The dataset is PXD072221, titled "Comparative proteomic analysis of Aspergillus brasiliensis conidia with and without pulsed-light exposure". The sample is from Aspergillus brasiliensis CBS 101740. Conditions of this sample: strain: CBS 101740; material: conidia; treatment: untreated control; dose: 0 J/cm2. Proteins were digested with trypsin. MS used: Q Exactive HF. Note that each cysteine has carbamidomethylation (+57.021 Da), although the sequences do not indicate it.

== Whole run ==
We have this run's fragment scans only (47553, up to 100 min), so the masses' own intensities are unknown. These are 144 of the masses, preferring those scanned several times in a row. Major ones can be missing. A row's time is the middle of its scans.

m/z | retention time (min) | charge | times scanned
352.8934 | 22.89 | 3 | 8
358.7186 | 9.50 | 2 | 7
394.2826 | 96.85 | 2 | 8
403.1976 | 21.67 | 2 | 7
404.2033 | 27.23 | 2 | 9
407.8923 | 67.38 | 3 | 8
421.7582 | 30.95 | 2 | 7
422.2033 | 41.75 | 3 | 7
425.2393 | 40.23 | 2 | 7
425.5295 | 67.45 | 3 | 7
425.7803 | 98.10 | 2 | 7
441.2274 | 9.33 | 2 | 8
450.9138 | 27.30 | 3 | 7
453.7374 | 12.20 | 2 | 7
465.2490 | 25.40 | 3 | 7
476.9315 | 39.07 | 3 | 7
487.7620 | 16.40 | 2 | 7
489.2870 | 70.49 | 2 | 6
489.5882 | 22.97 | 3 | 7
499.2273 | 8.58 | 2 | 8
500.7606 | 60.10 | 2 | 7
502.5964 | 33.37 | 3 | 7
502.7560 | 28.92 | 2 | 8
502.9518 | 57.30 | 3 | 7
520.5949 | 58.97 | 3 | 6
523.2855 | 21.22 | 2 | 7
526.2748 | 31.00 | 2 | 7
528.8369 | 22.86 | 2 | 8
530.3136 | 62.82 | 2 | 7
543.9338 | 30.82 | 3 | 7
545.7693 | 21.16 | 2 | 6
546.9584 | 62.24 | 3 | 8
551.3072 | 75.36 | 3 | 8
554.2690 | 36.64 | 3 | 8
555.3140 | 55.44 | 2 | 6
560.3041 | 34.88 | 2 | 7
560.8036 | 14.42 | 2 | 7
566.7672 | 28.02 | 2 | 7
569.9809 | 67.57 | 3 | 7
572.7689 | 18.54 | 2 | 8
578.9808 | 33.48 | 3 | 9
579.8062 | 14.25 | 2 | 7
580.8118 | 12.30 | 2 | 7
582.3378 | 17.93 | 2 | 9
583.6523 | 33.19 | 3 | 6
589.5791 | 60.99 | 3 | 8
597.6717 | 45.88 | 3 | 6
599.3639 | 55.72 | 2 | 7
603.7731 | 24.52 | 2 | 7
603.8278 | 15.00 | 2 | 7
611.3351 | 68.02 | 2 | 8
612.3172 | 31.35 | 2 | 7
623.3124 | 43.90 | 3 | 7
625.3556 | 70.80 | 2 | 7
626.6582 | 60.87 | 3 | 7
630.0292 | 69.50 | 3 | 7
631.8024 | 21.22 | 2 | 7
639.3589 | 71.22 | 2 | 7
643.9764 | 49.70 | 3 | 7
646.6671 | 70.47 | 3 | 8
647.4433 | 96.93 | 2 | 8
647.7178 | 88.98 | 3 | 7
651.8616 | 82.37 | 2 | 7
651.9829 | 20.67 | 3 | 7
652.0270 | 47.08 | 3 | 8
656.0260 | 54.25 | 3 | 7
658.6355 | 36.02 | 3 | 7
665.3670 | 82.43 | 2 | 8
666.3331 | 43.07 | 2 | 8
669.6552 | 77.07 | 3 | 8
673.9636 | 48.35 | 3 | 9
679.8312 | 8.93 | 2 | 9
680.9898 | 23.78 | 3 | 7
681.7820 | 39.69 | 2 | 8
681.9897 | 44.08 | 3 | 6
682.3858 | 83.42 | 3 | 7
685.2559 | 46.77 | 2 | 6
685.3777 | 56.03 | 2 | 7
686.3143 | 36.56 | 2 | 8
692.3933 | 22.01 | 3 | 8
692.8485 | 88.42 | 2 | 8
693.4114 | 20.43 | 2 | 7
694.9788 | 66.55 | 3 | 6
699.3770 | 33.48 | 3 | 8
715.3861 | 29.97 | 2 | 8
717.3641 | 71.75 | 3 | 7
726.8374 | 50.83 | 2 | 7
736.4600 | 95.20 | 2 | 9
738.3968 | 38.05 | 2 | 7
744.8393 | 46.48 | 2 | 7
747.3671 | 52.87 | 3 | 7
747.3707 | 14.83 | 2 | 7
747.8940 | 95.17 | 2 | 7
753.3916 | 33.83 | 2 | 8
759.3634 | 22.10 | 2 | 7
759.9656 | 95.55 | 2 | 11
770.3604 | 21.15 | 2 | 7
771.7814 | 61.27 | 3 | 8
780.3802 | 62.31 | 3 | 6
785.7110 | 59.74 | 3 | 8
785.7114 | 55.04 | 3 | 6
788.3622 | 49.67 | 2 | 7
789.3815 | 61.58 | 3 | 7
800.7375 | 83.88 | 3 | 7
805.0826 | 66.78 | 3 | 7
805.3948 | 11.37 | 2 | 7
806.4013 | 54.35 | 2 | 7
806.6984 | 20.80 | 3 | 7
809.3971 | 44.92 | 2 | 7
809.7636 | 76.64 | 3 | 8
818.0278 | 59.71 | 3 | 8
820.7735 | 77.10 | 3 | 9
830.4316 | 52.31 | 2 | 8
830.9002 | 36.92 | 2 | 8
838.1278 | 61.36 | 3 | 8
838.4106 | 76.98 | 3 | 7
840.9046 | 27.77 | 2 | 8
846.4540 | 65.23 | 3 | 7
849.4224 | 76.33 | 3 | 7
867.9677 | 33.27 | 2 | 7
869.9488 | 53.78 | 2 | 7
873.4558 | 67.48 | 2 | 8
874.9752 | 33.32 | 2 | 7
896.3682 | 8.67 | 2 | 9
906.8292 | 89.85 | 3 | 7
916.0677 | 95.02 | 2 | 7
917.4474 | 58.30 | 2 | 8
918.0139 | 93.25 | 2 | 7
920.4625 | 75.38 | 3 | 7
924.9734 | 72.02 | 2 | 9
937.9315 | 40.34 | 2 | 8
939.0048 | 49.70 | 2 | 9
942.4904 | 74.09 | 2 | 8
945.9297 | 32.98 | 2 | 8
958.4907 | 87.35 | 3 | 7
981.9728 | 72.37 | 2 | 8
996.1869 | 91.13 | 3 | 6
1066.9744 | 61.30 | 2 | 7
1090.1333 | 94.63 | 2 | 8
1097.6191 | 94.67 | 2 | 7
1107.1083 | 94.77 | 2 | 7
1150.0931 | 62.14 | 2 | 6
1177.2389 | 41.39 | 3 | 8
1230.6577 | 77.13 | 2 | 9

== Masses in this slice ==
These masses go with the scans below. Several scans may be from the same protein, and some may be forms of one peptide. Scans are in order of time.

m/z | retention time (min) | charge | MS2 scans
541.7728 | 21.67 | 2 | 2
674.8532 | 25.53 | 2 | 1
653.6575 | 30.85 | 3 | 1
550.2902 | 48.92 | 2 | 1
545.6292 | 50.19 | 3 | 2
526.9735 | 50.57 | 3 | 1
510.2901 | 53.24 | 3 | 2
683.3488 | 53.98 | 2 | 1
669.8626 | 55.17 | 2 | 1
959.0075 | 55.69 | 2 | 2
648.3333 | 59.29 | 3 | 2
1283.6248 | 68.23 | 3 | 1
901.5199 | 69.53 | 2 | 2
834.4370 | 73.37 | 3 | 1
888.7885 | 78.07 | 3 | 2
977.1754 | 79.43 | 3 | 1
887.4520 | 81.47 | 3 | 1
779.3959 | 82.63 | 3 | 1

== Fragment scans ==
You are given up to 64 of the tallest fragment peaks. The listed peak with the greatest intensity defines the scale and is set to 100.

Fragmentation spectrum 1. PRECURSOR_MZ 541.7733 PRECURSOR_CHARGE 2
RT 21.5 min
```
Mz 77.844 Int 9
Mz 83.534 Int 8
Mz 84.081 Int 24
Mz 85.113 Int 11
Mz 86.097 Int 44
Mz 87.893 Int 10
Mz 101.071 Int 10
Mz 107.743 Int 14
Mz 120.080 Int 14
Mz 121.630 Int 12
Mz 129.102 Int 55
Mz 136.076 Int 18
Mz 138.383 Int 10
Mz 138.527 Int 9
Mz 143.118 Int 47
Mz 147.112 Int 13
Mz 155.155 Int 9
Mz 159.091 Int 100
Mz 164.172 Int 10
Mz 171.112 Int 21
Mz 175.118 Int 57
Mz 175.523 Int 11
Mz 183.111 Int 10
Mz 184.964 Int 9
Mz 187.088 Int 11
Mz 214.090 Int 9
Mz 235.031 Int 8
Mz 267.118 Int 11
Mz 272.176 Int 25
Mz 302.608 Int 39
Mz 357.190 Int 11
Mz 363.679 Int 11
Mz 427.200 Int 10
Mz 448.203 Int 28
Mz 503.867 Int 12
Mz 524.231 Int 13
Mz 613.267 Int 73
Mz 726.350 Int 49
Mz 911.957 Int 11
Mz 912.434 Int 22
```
Candidate: AVWLGEHDR
Estimated probability: 99%
Fragment ions:
m/z 175.118: y1
m/z 427.200: y3
m/z 613.267: y5
m/z 726.350: y6
m/z 363.679: y6++
m/z 912.434: y7
m/z 171.112: b2
m/z 357.190: b3
m/z 448.203: y7-NH3++
m/z 143.118: a2
m/z 86.097: imm(L/I)
m/z 159.091: imm(W)

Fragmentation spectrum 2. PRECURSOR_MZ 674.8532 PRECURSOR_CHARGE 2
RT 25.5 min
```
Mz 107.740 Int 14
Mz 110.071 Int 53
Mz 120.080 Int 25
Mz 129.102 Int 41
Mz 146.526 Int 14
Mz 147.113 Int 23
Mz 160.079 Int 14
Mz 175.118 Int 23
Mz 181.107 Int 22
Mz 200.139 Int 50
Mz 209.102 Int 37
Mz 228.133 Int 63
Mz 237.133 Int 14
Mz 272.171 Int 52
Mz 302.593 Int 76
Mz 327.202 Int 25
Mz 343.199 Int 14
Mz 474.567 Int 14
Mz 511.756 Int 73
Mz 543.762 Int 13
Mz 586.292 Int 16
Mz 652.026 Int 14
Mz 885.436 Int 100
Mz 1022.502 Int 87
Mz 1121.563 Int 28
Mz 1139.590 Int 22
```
Candidate: NLVHGLEANEPR
Estimated probability: 99%
Fragment ions:
m/z 175.118: y1
m/z 272.171: y2
m/z 586.292: y5
m/z 885.436: y8
m/z 1022.502: y9
m/z 511.756: y9++
m/z 1121.563: y10
m/z 228.133: b2
m/z 327.202: b3
m/z 200.139: a2
m/z 237.133: VH internal
m/z 110.071: imm(H)

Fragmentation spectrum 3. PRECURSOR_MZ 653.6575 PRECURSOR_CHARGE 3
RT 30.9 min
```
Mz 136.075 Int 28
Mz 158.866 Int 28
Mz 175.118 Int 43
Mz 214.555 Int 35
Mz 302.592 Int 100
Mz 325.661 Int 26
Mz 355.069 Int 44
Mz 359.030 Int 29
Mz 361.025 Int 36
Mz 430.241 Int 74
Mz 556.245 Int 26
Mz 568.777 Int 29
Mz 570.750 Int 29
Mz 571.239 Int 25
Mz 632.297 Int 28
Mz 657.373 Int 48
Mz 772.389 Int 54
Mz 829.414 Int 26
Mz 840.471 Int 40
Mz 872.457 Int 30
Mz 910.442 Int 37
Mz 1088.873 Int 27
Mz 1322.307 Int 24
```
Candidate: no reliable match

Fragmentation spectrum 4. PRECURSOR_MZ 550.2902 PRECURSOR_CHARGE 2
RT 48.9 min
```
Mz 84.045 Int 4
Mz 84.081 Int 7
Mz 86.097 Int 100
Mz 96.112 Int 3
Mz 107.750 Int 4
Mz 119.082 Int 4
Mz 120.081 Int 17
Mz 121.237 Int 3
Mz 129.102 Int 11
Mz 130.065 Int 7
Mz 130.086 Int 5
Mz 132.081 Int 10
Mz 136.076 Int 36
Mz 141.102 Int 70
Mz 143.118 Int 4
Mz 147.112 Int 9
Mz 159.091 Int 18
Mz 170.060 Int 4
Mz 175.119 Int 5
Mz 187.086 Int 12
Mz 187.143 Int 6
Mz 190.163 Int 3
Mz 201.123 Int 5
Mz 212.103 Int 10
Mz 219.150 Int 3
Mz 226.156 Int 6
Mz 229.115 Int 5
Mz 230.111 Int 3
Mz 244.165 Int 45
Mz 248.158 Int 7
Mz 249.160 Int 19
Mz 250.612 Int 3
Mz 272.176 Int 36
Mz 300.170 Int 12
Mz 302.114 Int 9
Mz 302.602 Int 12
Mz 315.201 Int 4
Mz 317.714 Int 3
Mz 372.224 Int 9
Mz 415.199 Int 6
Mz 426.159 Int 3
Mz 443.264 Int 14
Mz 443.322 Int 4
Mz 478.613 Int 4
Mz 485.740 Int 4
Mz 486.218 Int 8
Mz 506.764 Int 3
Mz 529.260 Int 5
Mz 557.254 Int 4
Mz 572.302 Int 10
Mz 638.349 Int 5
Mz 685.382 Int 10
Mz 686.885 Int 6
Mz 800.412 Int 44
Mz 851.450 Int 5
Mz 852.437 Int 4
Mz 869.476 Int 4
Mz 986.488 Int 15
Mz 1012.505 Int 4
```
Candidate: IWDIEAGAPK
Estimated probability: 99%
Fragment ions:
m/z 147.112: y1
m/z 244.165: y2
m/z 315.201: y3
m/z 372.224: y4
m/z 443.264: y5
m/z 572.302: y6
m/z 685.382: y7
m/z 800.412: y8
m/z 986.488: y9
m/z 300.170: b2
m/z 415.199: b3
m/z 129.102: y1-H2O
m/z 130.086: y1-NH3
m/z 226.156: y2-H2O
m/z 272.176: a2
m/z 201.123: DI-CO internal
m/z 229.115: DI internal
m/z 302.114: WD internal
m/z 84.045: imm(E-H2O)
m/z 84.081: imm(K-NH3)
m/z 86.097: imm(L/I)
m/z 159.091: imm(W)

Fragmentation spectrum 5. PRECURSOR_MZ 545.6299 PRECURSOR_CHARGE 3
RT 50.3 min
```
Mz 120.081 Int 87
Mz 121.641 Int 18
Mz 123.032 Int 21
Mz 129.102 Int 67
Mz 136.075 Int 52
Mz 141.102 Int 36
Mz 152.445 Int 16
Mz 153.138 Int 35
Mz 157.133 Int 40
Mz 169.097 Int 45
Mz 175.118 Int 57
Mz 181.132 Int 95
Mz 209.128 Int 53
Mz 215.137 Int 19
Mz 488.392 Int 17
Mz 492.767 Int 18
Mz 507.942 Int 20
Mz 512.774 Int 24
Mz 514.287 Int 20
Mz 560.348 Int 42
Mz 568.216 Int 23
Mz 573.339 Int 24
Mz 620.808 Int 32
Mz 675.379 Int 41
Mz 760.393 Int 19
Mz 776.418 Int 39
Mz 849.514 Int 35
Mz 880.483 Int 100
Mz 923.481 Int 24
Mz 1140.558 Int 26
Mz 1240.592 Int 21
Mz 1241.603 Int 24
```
Candidate: IPALTDTFTDGSKIR
Estimated probability: 99%
Fragment ions:
m/z 175.118: y1
m/z 560.348: y5
m/z 675.379: y6
m/z 776.418: y7
m/z 923.481: y8
m/z 512.774: y9++
m/z 1240.592: y11
m/z 620.808: y11++
m/z 120.081: imm(F)
m/z 1241.603: y11 isotope

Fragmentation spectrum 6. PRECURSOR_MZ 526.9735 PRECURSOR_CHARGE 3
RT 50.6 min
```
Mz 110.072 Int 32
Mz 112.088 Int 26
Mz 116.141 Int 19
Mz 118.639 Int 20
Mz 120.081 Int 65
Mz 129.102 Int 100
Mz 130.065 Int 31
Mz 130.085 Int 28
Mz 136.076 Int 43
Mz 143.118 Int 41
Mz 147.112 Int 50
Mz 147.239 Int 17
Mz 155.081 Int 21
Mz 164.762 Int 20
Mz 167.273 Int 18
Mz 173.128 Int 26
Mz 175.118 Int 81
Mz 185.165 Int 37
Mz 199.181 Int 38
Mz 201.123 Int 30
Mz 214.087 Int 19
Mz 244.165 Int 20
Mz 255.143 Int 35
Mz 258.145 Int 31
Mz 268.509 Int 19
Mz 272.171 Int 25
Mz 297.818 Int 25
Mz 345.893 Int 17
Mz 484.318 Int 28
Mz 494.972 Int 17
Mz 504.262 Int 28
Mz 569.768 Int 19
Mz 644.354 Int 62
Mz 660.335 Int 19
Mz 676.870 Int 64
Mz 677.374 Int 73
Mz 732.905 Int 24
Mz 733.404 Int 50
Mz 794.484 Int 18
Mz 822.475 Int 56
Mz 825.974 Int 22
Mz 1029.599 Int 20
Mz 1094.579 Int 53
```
Candidate: LLVRPNEICVIPR
Estimated probability: 90%
Fragment ions:
m/z 175.118: y1
m/z 272.171: y2
m/z 484.318: y4
m/z 644.354: y5
m/z 676.870: y11++
m/z 733.404: y12++
m/z 822.475: b7
m/z 255.143: y2-NH3
m/z 199.181: a2
m/z 794.484: a7
m/z 677.374: y11++ isotope

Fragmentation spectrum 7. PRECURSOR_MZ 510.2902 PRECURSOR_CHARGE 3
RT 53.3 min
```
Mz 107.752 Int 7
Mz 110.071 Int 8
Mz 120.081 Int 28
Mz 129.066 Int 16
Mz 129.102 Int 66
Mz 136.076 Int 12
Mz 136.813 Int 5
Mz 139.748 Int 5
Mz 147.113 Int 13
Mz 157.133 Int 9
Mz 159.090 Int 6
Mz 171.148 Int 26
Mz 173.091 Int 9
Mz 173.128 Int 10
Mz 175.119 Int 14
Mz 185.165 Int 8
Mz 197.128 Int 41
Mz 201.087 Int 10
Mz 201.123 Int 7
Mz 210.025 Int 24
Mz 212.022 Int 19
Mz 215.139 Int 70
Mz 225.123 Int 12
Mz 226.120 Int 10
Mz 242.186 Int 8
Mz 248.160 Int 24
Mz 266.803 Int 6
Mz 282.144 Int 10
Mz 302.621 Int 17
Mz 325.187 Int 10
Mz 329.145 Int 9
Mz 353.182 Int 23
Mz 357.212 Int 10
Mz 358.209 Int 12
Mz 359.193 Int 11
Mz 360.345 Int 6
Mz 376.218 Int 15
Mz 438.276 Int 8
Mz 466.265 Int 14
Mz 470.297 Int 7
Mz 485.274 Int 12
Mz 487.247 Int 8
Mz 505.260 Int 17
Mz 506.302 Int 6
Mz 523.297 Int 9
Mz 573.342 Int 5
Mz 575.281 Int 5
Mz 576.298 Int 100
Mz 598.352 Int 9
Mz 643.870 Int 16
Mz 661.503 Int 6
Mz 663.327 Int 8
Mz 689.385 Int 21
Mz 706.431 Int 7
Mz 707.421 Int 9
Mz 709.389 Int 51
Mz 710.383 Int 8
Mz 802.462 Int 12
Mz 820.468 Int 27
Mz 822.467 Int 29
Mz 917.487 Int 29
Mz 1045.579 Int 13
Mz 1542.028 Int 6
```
Candidate: EIGAIKDLIAEQTK
Estimated probability: 99%
Fragment ions:
m/z 147.113: y1
m/z 248.160: y2
m/z 376.218: y3
m/z 505.260: y4
m/z 576.298: y5
m/z 689.385: y6
m/z 802.462: y7
m/z 917.487: y8
m/z 1045.579: y9
m/z 523.297: y9++
m/z 643.870: y12++
m/z 129.102: y1-H2O
m/z 358.209: y3-H2O
m/z 359.193: y3-NH3
m/z 487.247: y4-H2O
m/z 225.123: b2-H2O
m/z 282.144: b3-H2O
m/z 353.182: b4-H2O
m/z 466.265: b5-H2O
m/z 709.389: b7-H2O
m/z 822.467: b8-H2O
m/z 215.139: a2
m/z 129.066: GA internal
m/z 173.091: AE-CO internal
m/z 201.087: AE internal
m/z 242.186: IK internal
m/z 329.145: AEQ internal
m/z 357.212: IKD internal
m/z 470.297: IKDL internal

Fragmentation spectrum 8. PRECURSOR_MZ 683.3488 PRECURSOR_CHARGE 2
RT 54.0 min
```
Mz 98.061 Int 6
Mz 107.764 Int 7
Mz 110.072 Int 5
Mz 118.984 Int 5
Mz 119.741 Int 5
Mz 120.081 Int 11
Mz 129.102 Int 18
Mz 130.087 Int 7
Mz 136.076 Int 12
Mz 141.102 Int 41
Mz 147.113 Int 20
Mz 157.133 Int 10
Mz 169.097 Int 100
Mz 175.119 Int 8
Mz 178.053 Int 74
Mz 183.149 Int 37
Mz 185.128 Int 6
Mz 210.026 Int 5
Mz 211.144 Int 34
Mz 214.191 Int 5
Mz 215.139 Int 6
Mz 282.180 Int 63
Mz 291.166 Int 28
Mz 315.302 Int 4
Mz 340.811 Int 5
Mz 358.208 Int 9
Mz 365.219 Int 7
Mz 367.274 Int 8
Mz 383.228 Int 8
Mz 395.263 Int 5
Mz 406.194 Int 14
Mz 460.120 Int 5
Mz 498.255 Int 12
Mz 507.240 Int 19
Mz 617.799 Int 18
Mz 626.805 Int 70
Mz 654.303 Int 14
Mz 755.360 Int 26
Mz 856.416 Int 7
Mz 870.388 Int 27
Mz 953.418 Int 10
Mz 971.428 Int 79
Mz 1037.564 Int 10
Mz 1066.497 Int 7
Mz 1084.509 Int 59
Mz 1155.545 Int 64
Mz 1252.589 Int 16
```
Compared with scan 5, this peptide measures about 269.18 Da lighter. Shifted by that mass: that scan's y5 to 291.166 (y3 here), y6 to 406.194 (y4 here), y7 to 507.240 (y5 here), y8 to 654.303 (y6 here), y11 to 971.428 (y9 here).
Candidate: IPALTDTFTDGSK
Estimated probability: 99%
Fragment ions:
m/z 147.113: y1
m/z 291.166: y3
m/z 406.194: y4
m/z 507.240: y5
m/z 654.303: y6
m/z 755.360: y7
m/z 870.388: y8
m/z 971.428: y9
m/z 1084.509: y10
m/z 1155.545: y11
m/z 1252.589: y12
m/z 626.805: y12++
m/z 211.144: b2
m/z 282.180: b3
m/z 395.263: b4
m/z 129.102: y1-H2O
m/z 130.087: y1-NH3
m/z 953.418: y9-H2O
m/z 1066.497: y10-H2O
m/z 617.799: y12-H2O++
m/z 183.149: a2
m/z 141.102: PA-CO internal
m/z 157.133: AL-CO internal
m/z 169.097: PA internal
m/z 185.128: AL internal
m/z 215.139: LT internal
m/z 383.228: PALT internal
m/z 498.255: PALTD internal
m/z 120.081: imm(F)

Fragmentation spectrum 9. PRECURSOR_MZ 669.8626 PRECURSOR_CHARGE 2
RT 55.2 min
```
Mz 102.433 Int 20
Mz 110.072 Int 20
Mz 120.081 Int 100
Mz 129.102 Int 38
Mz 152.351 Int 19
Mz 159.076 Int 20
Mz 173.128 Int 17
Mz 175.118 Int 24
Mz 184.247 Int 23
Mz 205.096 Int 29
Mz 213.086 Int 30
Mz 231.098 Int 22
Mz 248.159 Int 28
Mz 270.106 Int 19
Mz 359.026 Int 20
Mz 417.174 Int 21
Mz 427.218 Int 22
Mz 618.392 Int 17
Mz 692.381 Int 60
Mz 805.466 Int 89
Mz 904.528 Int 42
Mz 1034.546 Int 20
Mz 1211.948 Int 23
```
Candidate: FGTEVITETITK
Estimated probability: 90%
Fragment ions:
m/z 248.159: y2
m/z 692.381: y6
m/z 805.466: y7
m/z 904.528: y8
m/z 205.096: b2
m/z 129.102: y1-H2O
m/z 417.174: b4-H2O
m/z 159.076: GT internal
m/z 213.086: TE-H2O internal
m/z 231.098: TE internal
m/z 120.081: imm(F)

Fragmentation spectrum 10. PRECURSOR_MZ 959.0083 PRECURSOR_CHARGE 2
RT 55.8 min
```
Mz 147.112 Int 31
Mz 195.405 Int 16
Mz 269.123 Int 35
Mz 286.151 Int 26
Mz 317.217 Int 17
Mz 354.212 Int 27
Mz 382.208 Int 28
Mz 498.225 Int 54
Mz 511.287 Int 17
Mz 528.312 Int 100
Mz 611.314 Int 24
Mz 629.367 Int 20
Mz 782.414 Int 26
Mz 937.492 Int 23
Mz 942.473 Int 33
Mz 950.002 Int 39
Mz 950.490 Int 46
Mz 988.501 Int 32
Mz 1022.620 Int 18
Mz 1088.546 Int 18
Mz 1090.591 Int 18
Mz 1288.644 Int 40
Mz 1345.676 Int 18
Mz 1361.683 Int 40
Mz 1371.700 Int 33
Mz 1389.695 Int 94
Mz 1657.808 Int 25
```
Candidate: (ac)-SRPDITLYTAQTPNGIK
Estimated probability: 99%
Fragment ions:
m/z 147.112: y1
m/z 317.217: y3
m/z 528.312: y5
m/z 629.367: y6
m/z 286.151: b2
m/z 498.225: b4
m/z 611.314: b5
m/z 988.501: b8
m/z 1288.644: b11
m/z 1389.695: b12
m/z 1657.808: b15
m/z 511.287: y5-NH3
m/z 269.123: b2-NH3
m/z 1371.700: b12-H2O
m/z 950.002: parent-H2O++
m/z 950.490: parent-NH3++
m/z 382.208: PNGI internal

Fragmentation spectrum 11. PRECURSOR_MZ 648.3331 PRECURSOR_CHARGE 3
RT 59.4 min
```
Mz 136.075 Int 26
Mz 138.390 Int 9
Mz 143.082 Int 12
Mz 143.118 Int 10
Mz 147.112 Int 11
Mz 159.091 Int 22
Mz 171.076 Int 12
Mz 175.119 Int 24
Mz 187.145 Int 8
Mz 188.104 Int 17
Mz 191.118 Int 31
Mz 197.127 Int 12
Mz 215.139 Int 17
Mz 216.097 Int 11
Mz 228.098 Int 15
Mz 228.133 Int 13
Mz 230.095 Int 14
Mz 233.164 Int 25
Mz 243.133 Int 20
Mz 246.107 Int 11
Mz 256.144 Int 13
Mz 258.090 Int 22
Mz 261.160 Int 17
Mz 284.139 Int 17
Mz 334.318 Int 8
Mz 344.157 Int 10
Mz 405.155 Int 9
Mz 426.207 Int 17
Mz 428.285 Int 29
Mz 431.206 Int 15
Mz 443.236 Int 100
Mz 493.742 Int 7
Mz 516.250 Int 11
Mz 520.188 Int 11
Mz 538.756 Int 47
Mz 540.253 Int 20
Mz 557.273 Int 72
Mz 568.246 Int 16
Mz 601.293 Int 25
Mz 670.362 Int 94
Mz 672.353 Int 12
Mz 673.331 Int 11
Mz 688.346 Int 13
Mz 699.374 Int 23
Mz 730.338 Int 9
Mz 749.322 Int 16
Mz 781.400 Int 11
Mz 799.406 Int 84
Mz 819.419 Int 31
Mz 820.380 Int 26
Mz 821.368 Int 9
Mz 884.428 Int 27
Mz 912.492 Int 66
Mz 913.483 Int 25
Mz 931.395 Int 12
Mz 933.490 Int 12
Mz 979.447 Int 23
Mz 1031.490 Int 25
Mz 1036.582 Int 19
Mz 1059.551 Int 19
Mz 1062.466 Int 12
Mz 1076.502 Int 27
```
Candidate: NTQKEPWFLEINPNGR
Estimated probability: 99%
Fragment ions:
m/z 175.119: y1
m/z 443.236: y4
m/z 557.273: y5
m/z 670.362: y6
m/z 799.406: y7
m/z 912.492: y8
m/z 1059.551: y9
m/z 216.097: b2
m/z 344.157: b3
m/z 601.293: b5
m/z 884.428: b7
m/z 1031.490: b8
m/z 516.250: b8++
m/z 426.207: y4-NH3
m/z 540.253: y5-NH3
m/z 781.400: y7-H2O
m/z 188.104: a2
m/z 215.139: LE-CO internal
m/z 228.133: IN internal
m/z 233.164: FL-CO internal
m/z 243.133: LE internal
m/z 256.144: PW-CO internal
m/z 261.160: FL internal
m/z 284.139: PW internal
m/z 431.206: PWF internal
m/z 673.331: PWFLE internal
m/z 159.091: imm(W)

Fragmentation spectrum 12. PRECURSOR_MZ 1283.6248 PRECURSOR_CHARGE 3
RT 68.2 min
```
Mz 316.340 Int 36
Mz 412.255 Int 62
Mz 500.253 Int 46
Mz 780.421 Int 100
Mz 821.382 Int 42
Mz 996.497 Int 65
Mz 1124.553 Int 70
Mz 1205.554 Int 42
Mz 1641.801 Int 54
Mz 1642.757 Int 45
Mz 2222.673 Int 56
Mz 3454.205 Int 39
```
Candidate: ISMANLYEGEGLKEVTGVQDAPTSTMGASEPEAAPAPK at M+2
Estimated probability: 55%
Not ruled out: other (45%)
Fragment ions:
m/z 412.255: y4
m/z 780.421: y8
m/z 996.497: y10
m/z 1124.553: y12
m/z 821.382: y17++

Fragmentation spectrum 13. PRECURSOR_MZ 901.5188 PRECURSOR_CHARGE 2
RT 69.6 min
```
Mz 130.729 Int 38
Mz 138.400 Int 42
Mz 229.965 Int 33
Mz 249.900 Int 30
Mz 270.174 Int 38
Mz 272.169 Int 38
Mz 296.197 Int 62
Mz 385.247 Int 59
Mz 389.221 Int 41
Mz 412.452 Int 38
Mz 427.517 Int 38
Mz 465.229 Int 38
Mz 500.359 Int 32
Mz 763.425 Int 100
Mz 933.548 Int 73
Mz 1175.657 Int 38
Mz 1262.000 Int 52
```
Candidate: ISIALEELGLPYKVEK
Estimated probability: 90%
Fragment ions:
m/z 763.425: y6
m/z 933.548: y8
m/z 1175.657: y10
m/z 385.247: b4
m/z 296.197: b3-H2O
m/z 389.221: PYK internal

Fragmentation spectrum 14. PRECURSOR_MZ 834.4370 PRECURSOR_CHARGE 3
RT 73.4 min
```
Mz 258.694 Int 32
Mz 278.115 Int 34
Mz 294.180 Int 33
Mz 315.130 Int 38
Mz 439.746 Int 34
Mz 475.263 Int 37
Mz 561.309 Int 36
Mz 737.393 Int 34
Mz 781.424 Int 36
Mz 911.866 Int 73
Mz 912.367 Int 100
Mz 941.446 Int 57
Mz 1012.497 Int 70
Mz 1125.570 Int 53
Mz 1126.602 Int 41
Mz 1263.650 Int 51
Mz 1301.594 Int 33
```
Candidate: IGHVLFNPAAENILATASGDYTVK
Estimated probability: 90%
Fragment ions:
m/z 941.446: y9
m/z 1012.497: y10
m/z 1125.570: y11
m/z 781.424: b7
m/z 439.746: b8++
m/z 475.263: b9++
m/z 1263.650: b12
m/z 315.130: AEN internal

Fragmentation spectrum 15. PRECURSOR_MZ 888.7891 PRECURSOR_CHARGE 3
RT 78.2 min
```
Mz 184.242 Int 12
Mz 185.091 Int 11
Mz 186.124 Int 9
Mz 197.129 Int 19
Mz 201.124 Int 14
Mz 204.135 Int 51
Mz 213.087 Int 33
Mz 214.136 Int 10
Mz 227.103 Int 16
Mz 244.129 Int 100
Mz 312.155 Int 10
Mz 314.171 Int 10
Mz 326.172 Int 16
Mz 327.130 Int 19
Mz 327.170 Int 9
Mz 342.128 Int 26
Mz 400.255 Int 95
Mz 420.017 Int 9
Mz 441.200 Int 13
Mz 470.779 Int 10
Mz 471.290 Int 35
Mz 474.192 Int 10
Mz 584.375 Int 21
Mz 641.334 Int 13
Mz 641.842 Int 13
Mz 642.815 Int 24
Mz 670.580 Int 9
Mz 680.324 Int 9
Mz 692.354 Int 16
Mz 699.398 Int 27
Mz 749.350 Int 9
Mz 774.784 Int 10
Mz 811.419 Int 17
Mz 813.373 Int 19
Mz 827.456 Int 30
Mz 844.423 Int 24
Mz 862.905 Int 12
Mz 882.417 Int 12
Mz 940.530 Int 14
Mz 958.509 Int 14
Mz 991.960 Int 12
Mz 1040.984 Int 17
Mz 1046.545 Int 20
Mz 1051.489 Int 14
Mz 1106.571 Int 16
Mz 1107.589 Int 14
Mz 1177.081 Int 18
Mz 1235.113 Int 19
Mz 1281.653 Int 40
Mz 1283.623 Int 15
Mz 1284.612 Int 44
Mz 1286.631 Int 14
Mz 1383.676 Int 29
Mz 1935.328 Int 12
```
Candidate: VPDNFTLRPDLDPDEIQDIAPVGK
Estimated probability: 90%
Fragment ions:
m/z 204.135: y2
m/z 400.255: y4
m/z 471.290: y5
m/z 584.375: y6
m/z 699.398: y7
m/z 827.456: y8
m/z 940.530: y9
m/z 470.779: y9++
m/z 1281.653: y12
m/z 641.334: y12++
m/z 1046.545: y19++
m/z 197.129: b2
m/z 312.155: b3
m/z 1383.676: b12
m/z 692.354: b12++
m/z 862.905: b15++
m/z 1040.984: b18++
m/z 186.124: y2-H2O
m/z 185.091: PD-CO internal
m/z 213.087: PD internal
m/z 326.172: PDL internal
m/z 327.130: PDN internal
m/z 342.128: PDE internal

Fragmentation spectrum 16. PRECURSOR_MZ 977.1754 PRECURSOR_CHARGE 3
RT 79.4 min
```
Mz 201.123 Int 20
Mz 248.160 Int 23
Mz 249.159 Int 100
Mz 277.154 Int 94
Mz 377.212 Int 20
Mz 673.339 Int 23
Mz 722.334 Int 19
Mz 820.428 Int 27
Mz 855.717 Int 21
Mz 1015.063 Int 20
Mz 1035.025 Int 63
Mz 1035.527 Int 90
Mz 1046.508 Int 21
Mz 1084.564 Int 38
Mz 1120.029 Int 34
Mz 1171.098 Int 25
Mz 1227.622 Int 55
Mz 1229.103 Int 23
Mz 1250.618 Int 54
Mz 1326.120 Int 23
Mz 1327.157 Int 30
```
Candidate: YLAQGGTAVGTGLNTFKGFDEAIAAEVTK
Estimated probability: 60%
Not ruled out: other (40%)
Fragment ions:
m/z 248.160: y2
m/z 1250.618: y12
m/z 1035.025: y20++
m/z 1084.564: y21++
m/z 1327.157: y27++
m/z 277.154: b2
m/z 1227.622: b25++
m/z 673.339: b7-H2O
m/z 249.159: a2
m/z 201.123: VT internal
m/z 1035.527: y20++ isotope

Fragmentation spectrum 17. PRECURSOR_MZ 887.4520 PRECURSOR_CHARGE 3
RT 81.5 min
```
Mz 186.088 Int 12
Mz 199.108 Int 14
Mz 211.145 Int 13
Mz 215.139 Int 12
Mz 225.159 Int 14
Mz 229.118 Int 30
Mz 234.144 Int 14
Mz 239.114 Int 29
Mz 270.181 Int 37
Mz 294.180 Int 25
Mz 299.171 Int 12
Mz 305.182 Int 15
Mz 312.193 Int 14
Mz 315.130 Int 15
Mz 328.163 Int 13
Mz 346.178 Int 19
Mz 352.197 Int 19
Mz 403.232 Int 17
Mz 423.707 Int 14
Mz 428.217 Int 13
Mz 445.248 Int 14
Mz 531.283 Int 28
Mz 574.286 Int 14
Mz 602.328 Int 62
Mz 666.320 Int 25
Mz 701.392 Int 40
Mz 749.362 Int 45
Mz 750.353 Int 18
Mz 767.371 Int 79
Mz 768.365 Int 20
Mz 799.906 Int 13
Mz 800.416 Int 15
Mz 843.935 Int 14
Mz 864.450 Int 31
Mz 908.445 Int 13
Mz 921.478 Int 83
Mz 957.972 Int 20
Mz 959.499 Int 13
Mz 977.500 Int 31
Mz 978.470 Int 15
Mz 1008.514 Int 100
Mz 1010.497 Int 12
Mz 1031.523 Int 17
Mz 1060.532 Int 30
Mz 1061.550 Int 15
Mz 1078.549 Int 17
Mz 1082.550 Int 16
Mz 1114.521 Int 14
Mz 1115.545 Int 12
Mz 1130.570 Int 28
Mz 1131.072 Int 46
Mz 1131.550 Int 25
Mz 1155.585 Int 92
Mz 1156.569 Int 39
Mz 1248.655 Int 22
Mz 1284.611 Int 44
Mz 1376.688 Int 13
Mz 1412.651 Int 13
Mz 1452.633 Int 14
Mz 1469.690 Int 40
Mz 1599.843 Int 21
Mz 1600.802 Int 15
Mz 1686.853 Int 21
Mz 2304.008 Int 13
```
Candidate: THLQDATPLTLGQEFSGYVAQLDR
Estimated probability: 99%
Fragment ions:
m/z 403.232: y3
m/z 531.283: y4
m/z 602.328: y5
m/z 701.392: y6
m/z 864.450: y7
m/z 921.478: y8
m/z 1008.514: y9
m/z 1155.585: y10
m/z 1284.611: y11
m/z 1469.690: y13
m/z 239.114: b2
m/z 352.197: b3
m/z 666.320: b6
m/z 767.371: b7
m/z 977.500: b9
m/z 1078.549: b10
m/z 1248.655: b12
m/z 1082.550: y20-NH3++
m/z 749.362: b7-H2O
m/z 750.353: b7-NH3
m/z 423.707: b8-H2O++
m/z 959.499: b9-H2O
m/z 1060.532: b10-H2O
m/z 186.088: GQ internal
m/z 199.108: TP internal
m/z 211.145: PL internal
m/z 215.139: LT internal
m/z 229.118: LD internal
m/z 294.180: TPL-H2O internal
m/z 299.171: LGQ internal
m/z 312.193: TPL internal
m/z 315.130: QDA internal

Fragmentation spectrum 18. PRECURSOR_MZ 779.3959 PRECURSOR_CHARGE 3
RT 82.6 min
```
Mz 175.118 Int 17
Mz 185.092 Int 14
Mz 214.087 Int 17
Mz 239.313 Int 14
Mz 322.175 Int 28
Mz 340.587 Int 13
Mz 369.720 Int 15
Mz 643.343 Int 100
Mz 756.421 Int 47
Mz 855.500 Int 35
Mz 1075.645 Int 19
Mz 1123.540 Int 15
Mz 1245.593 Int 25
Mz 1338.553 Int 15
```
Candidate: YLSVNWEAGGGGAFAVIPLEER at M+1
Estimated probability: 60%
Not ruled out: other (40%)
Fragment ions:
m/z 175.118: y1
m/z 643.343: y5
m/z 322.175: y5++
m/z 756.421: y6
m/z 855.500: y7

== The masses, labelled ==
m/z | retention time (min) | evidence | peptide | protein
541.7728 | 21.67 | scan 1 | AVWLGEHDR | Coronin (A0A1L9UYF9)
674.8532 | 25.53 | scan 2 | NLVHGLEANEPR | fumarate hydratase (A0A1L9UEA4)
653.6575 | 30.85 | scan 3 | unassigned | -
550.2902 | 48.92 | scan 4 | IWDIEAGAPK | Coronin (A0A1L9UYF9)
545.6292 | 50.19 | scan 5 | IPALTDTFTDGSKIR | Glutathione S-transferase (A0A1L9UWS4)
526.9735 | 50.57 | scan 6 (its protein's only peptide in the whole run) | LLVRPNEICVIPR | homogentisate 1,2-dioxygenase (A0A1L9V129) (rests on one peptide)
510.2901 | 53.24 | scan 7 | EIGAIKDLIAEQTK | Coronin (A0A1L9UYF9)
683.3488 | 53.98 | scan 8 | IPALTDTFTDGSK | Glutathione S-transferase (A0A1L9UWS4)
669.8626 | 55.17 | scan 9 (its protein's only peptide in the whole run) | FGTEVITETITK | Thioredoxin reductase (A0A1L9UT07) (rests on one peptide)
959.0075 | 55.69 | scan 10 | (ac)-SRPDITLYTAQTPNGIK | Glutathione S-transferase (A0A1L9UWS4)
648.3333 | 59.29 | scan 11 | NTQKEPWFLEINPNGR | Glutathione S-transferase (A0A1L9UWS4)
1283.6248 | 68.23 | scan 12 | ISMANLYEGEGLKEVTGVQDAPTSTMGASEPEAAPAPK at M+2 (uncertain) | Coronin (A0A1L9UYF9), if the peptide is right
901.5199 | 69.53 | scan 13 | ISIALEELGLPYKVEK | Glutathione S-transferase (A0A1L9UWS4)
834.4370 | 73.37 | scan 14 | IGHVLFNPAAENILATASGDYTVK | Coronin (A0A1L9UYF9)
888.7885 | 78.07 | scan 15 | VPDNFTLRPDLDPDEIQDIAPVGK | Coronin (A0A1L9UYF9)
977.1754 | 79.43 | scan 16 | YLAQGGTAVGTGLNTFKGFDEAIAAEVTK (uncertain) | fumarate hydratase (A0A1L9UEA4), if the peptide is right
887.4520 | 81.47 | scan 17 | THLQDATPLTLGQEFSGYVAQLDR | fumarate hydratase (A0A1L9UEA4)
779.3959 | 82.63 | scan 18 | YLSVNWEAGGGGAFAVIPLEER at M+1 (uncertain) | Coronin (A0A1L9UYF9), if the peptide is right

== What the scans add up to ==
- Scans 1, 4, 7, 14 and 15: 5 peptides of Coronin (ASPBRDRAFT_665186, A0A1L9UYF9). These scans cover residues 111-134, 142-175, 230-238 and 558-571 of its 595 residues. Scans 12 and 18 may belong here too.
- Scans 2 and 17: 2 peptides of fumarate hydratase (ASPBRDRAFT_129876, A0A1L9UEA4). These scans cover residues 268-291 and 467-478 of its 547 residues. Scan 16 may belong here too.
- Scans 5, 8, 10, 11 and 13: 5 peptides of Glutathione S-transferase (ASPBRDRAFT_38559, A0A1L9UWS4). These scans cover residues 2-34 and 40-70 of its 250 residues.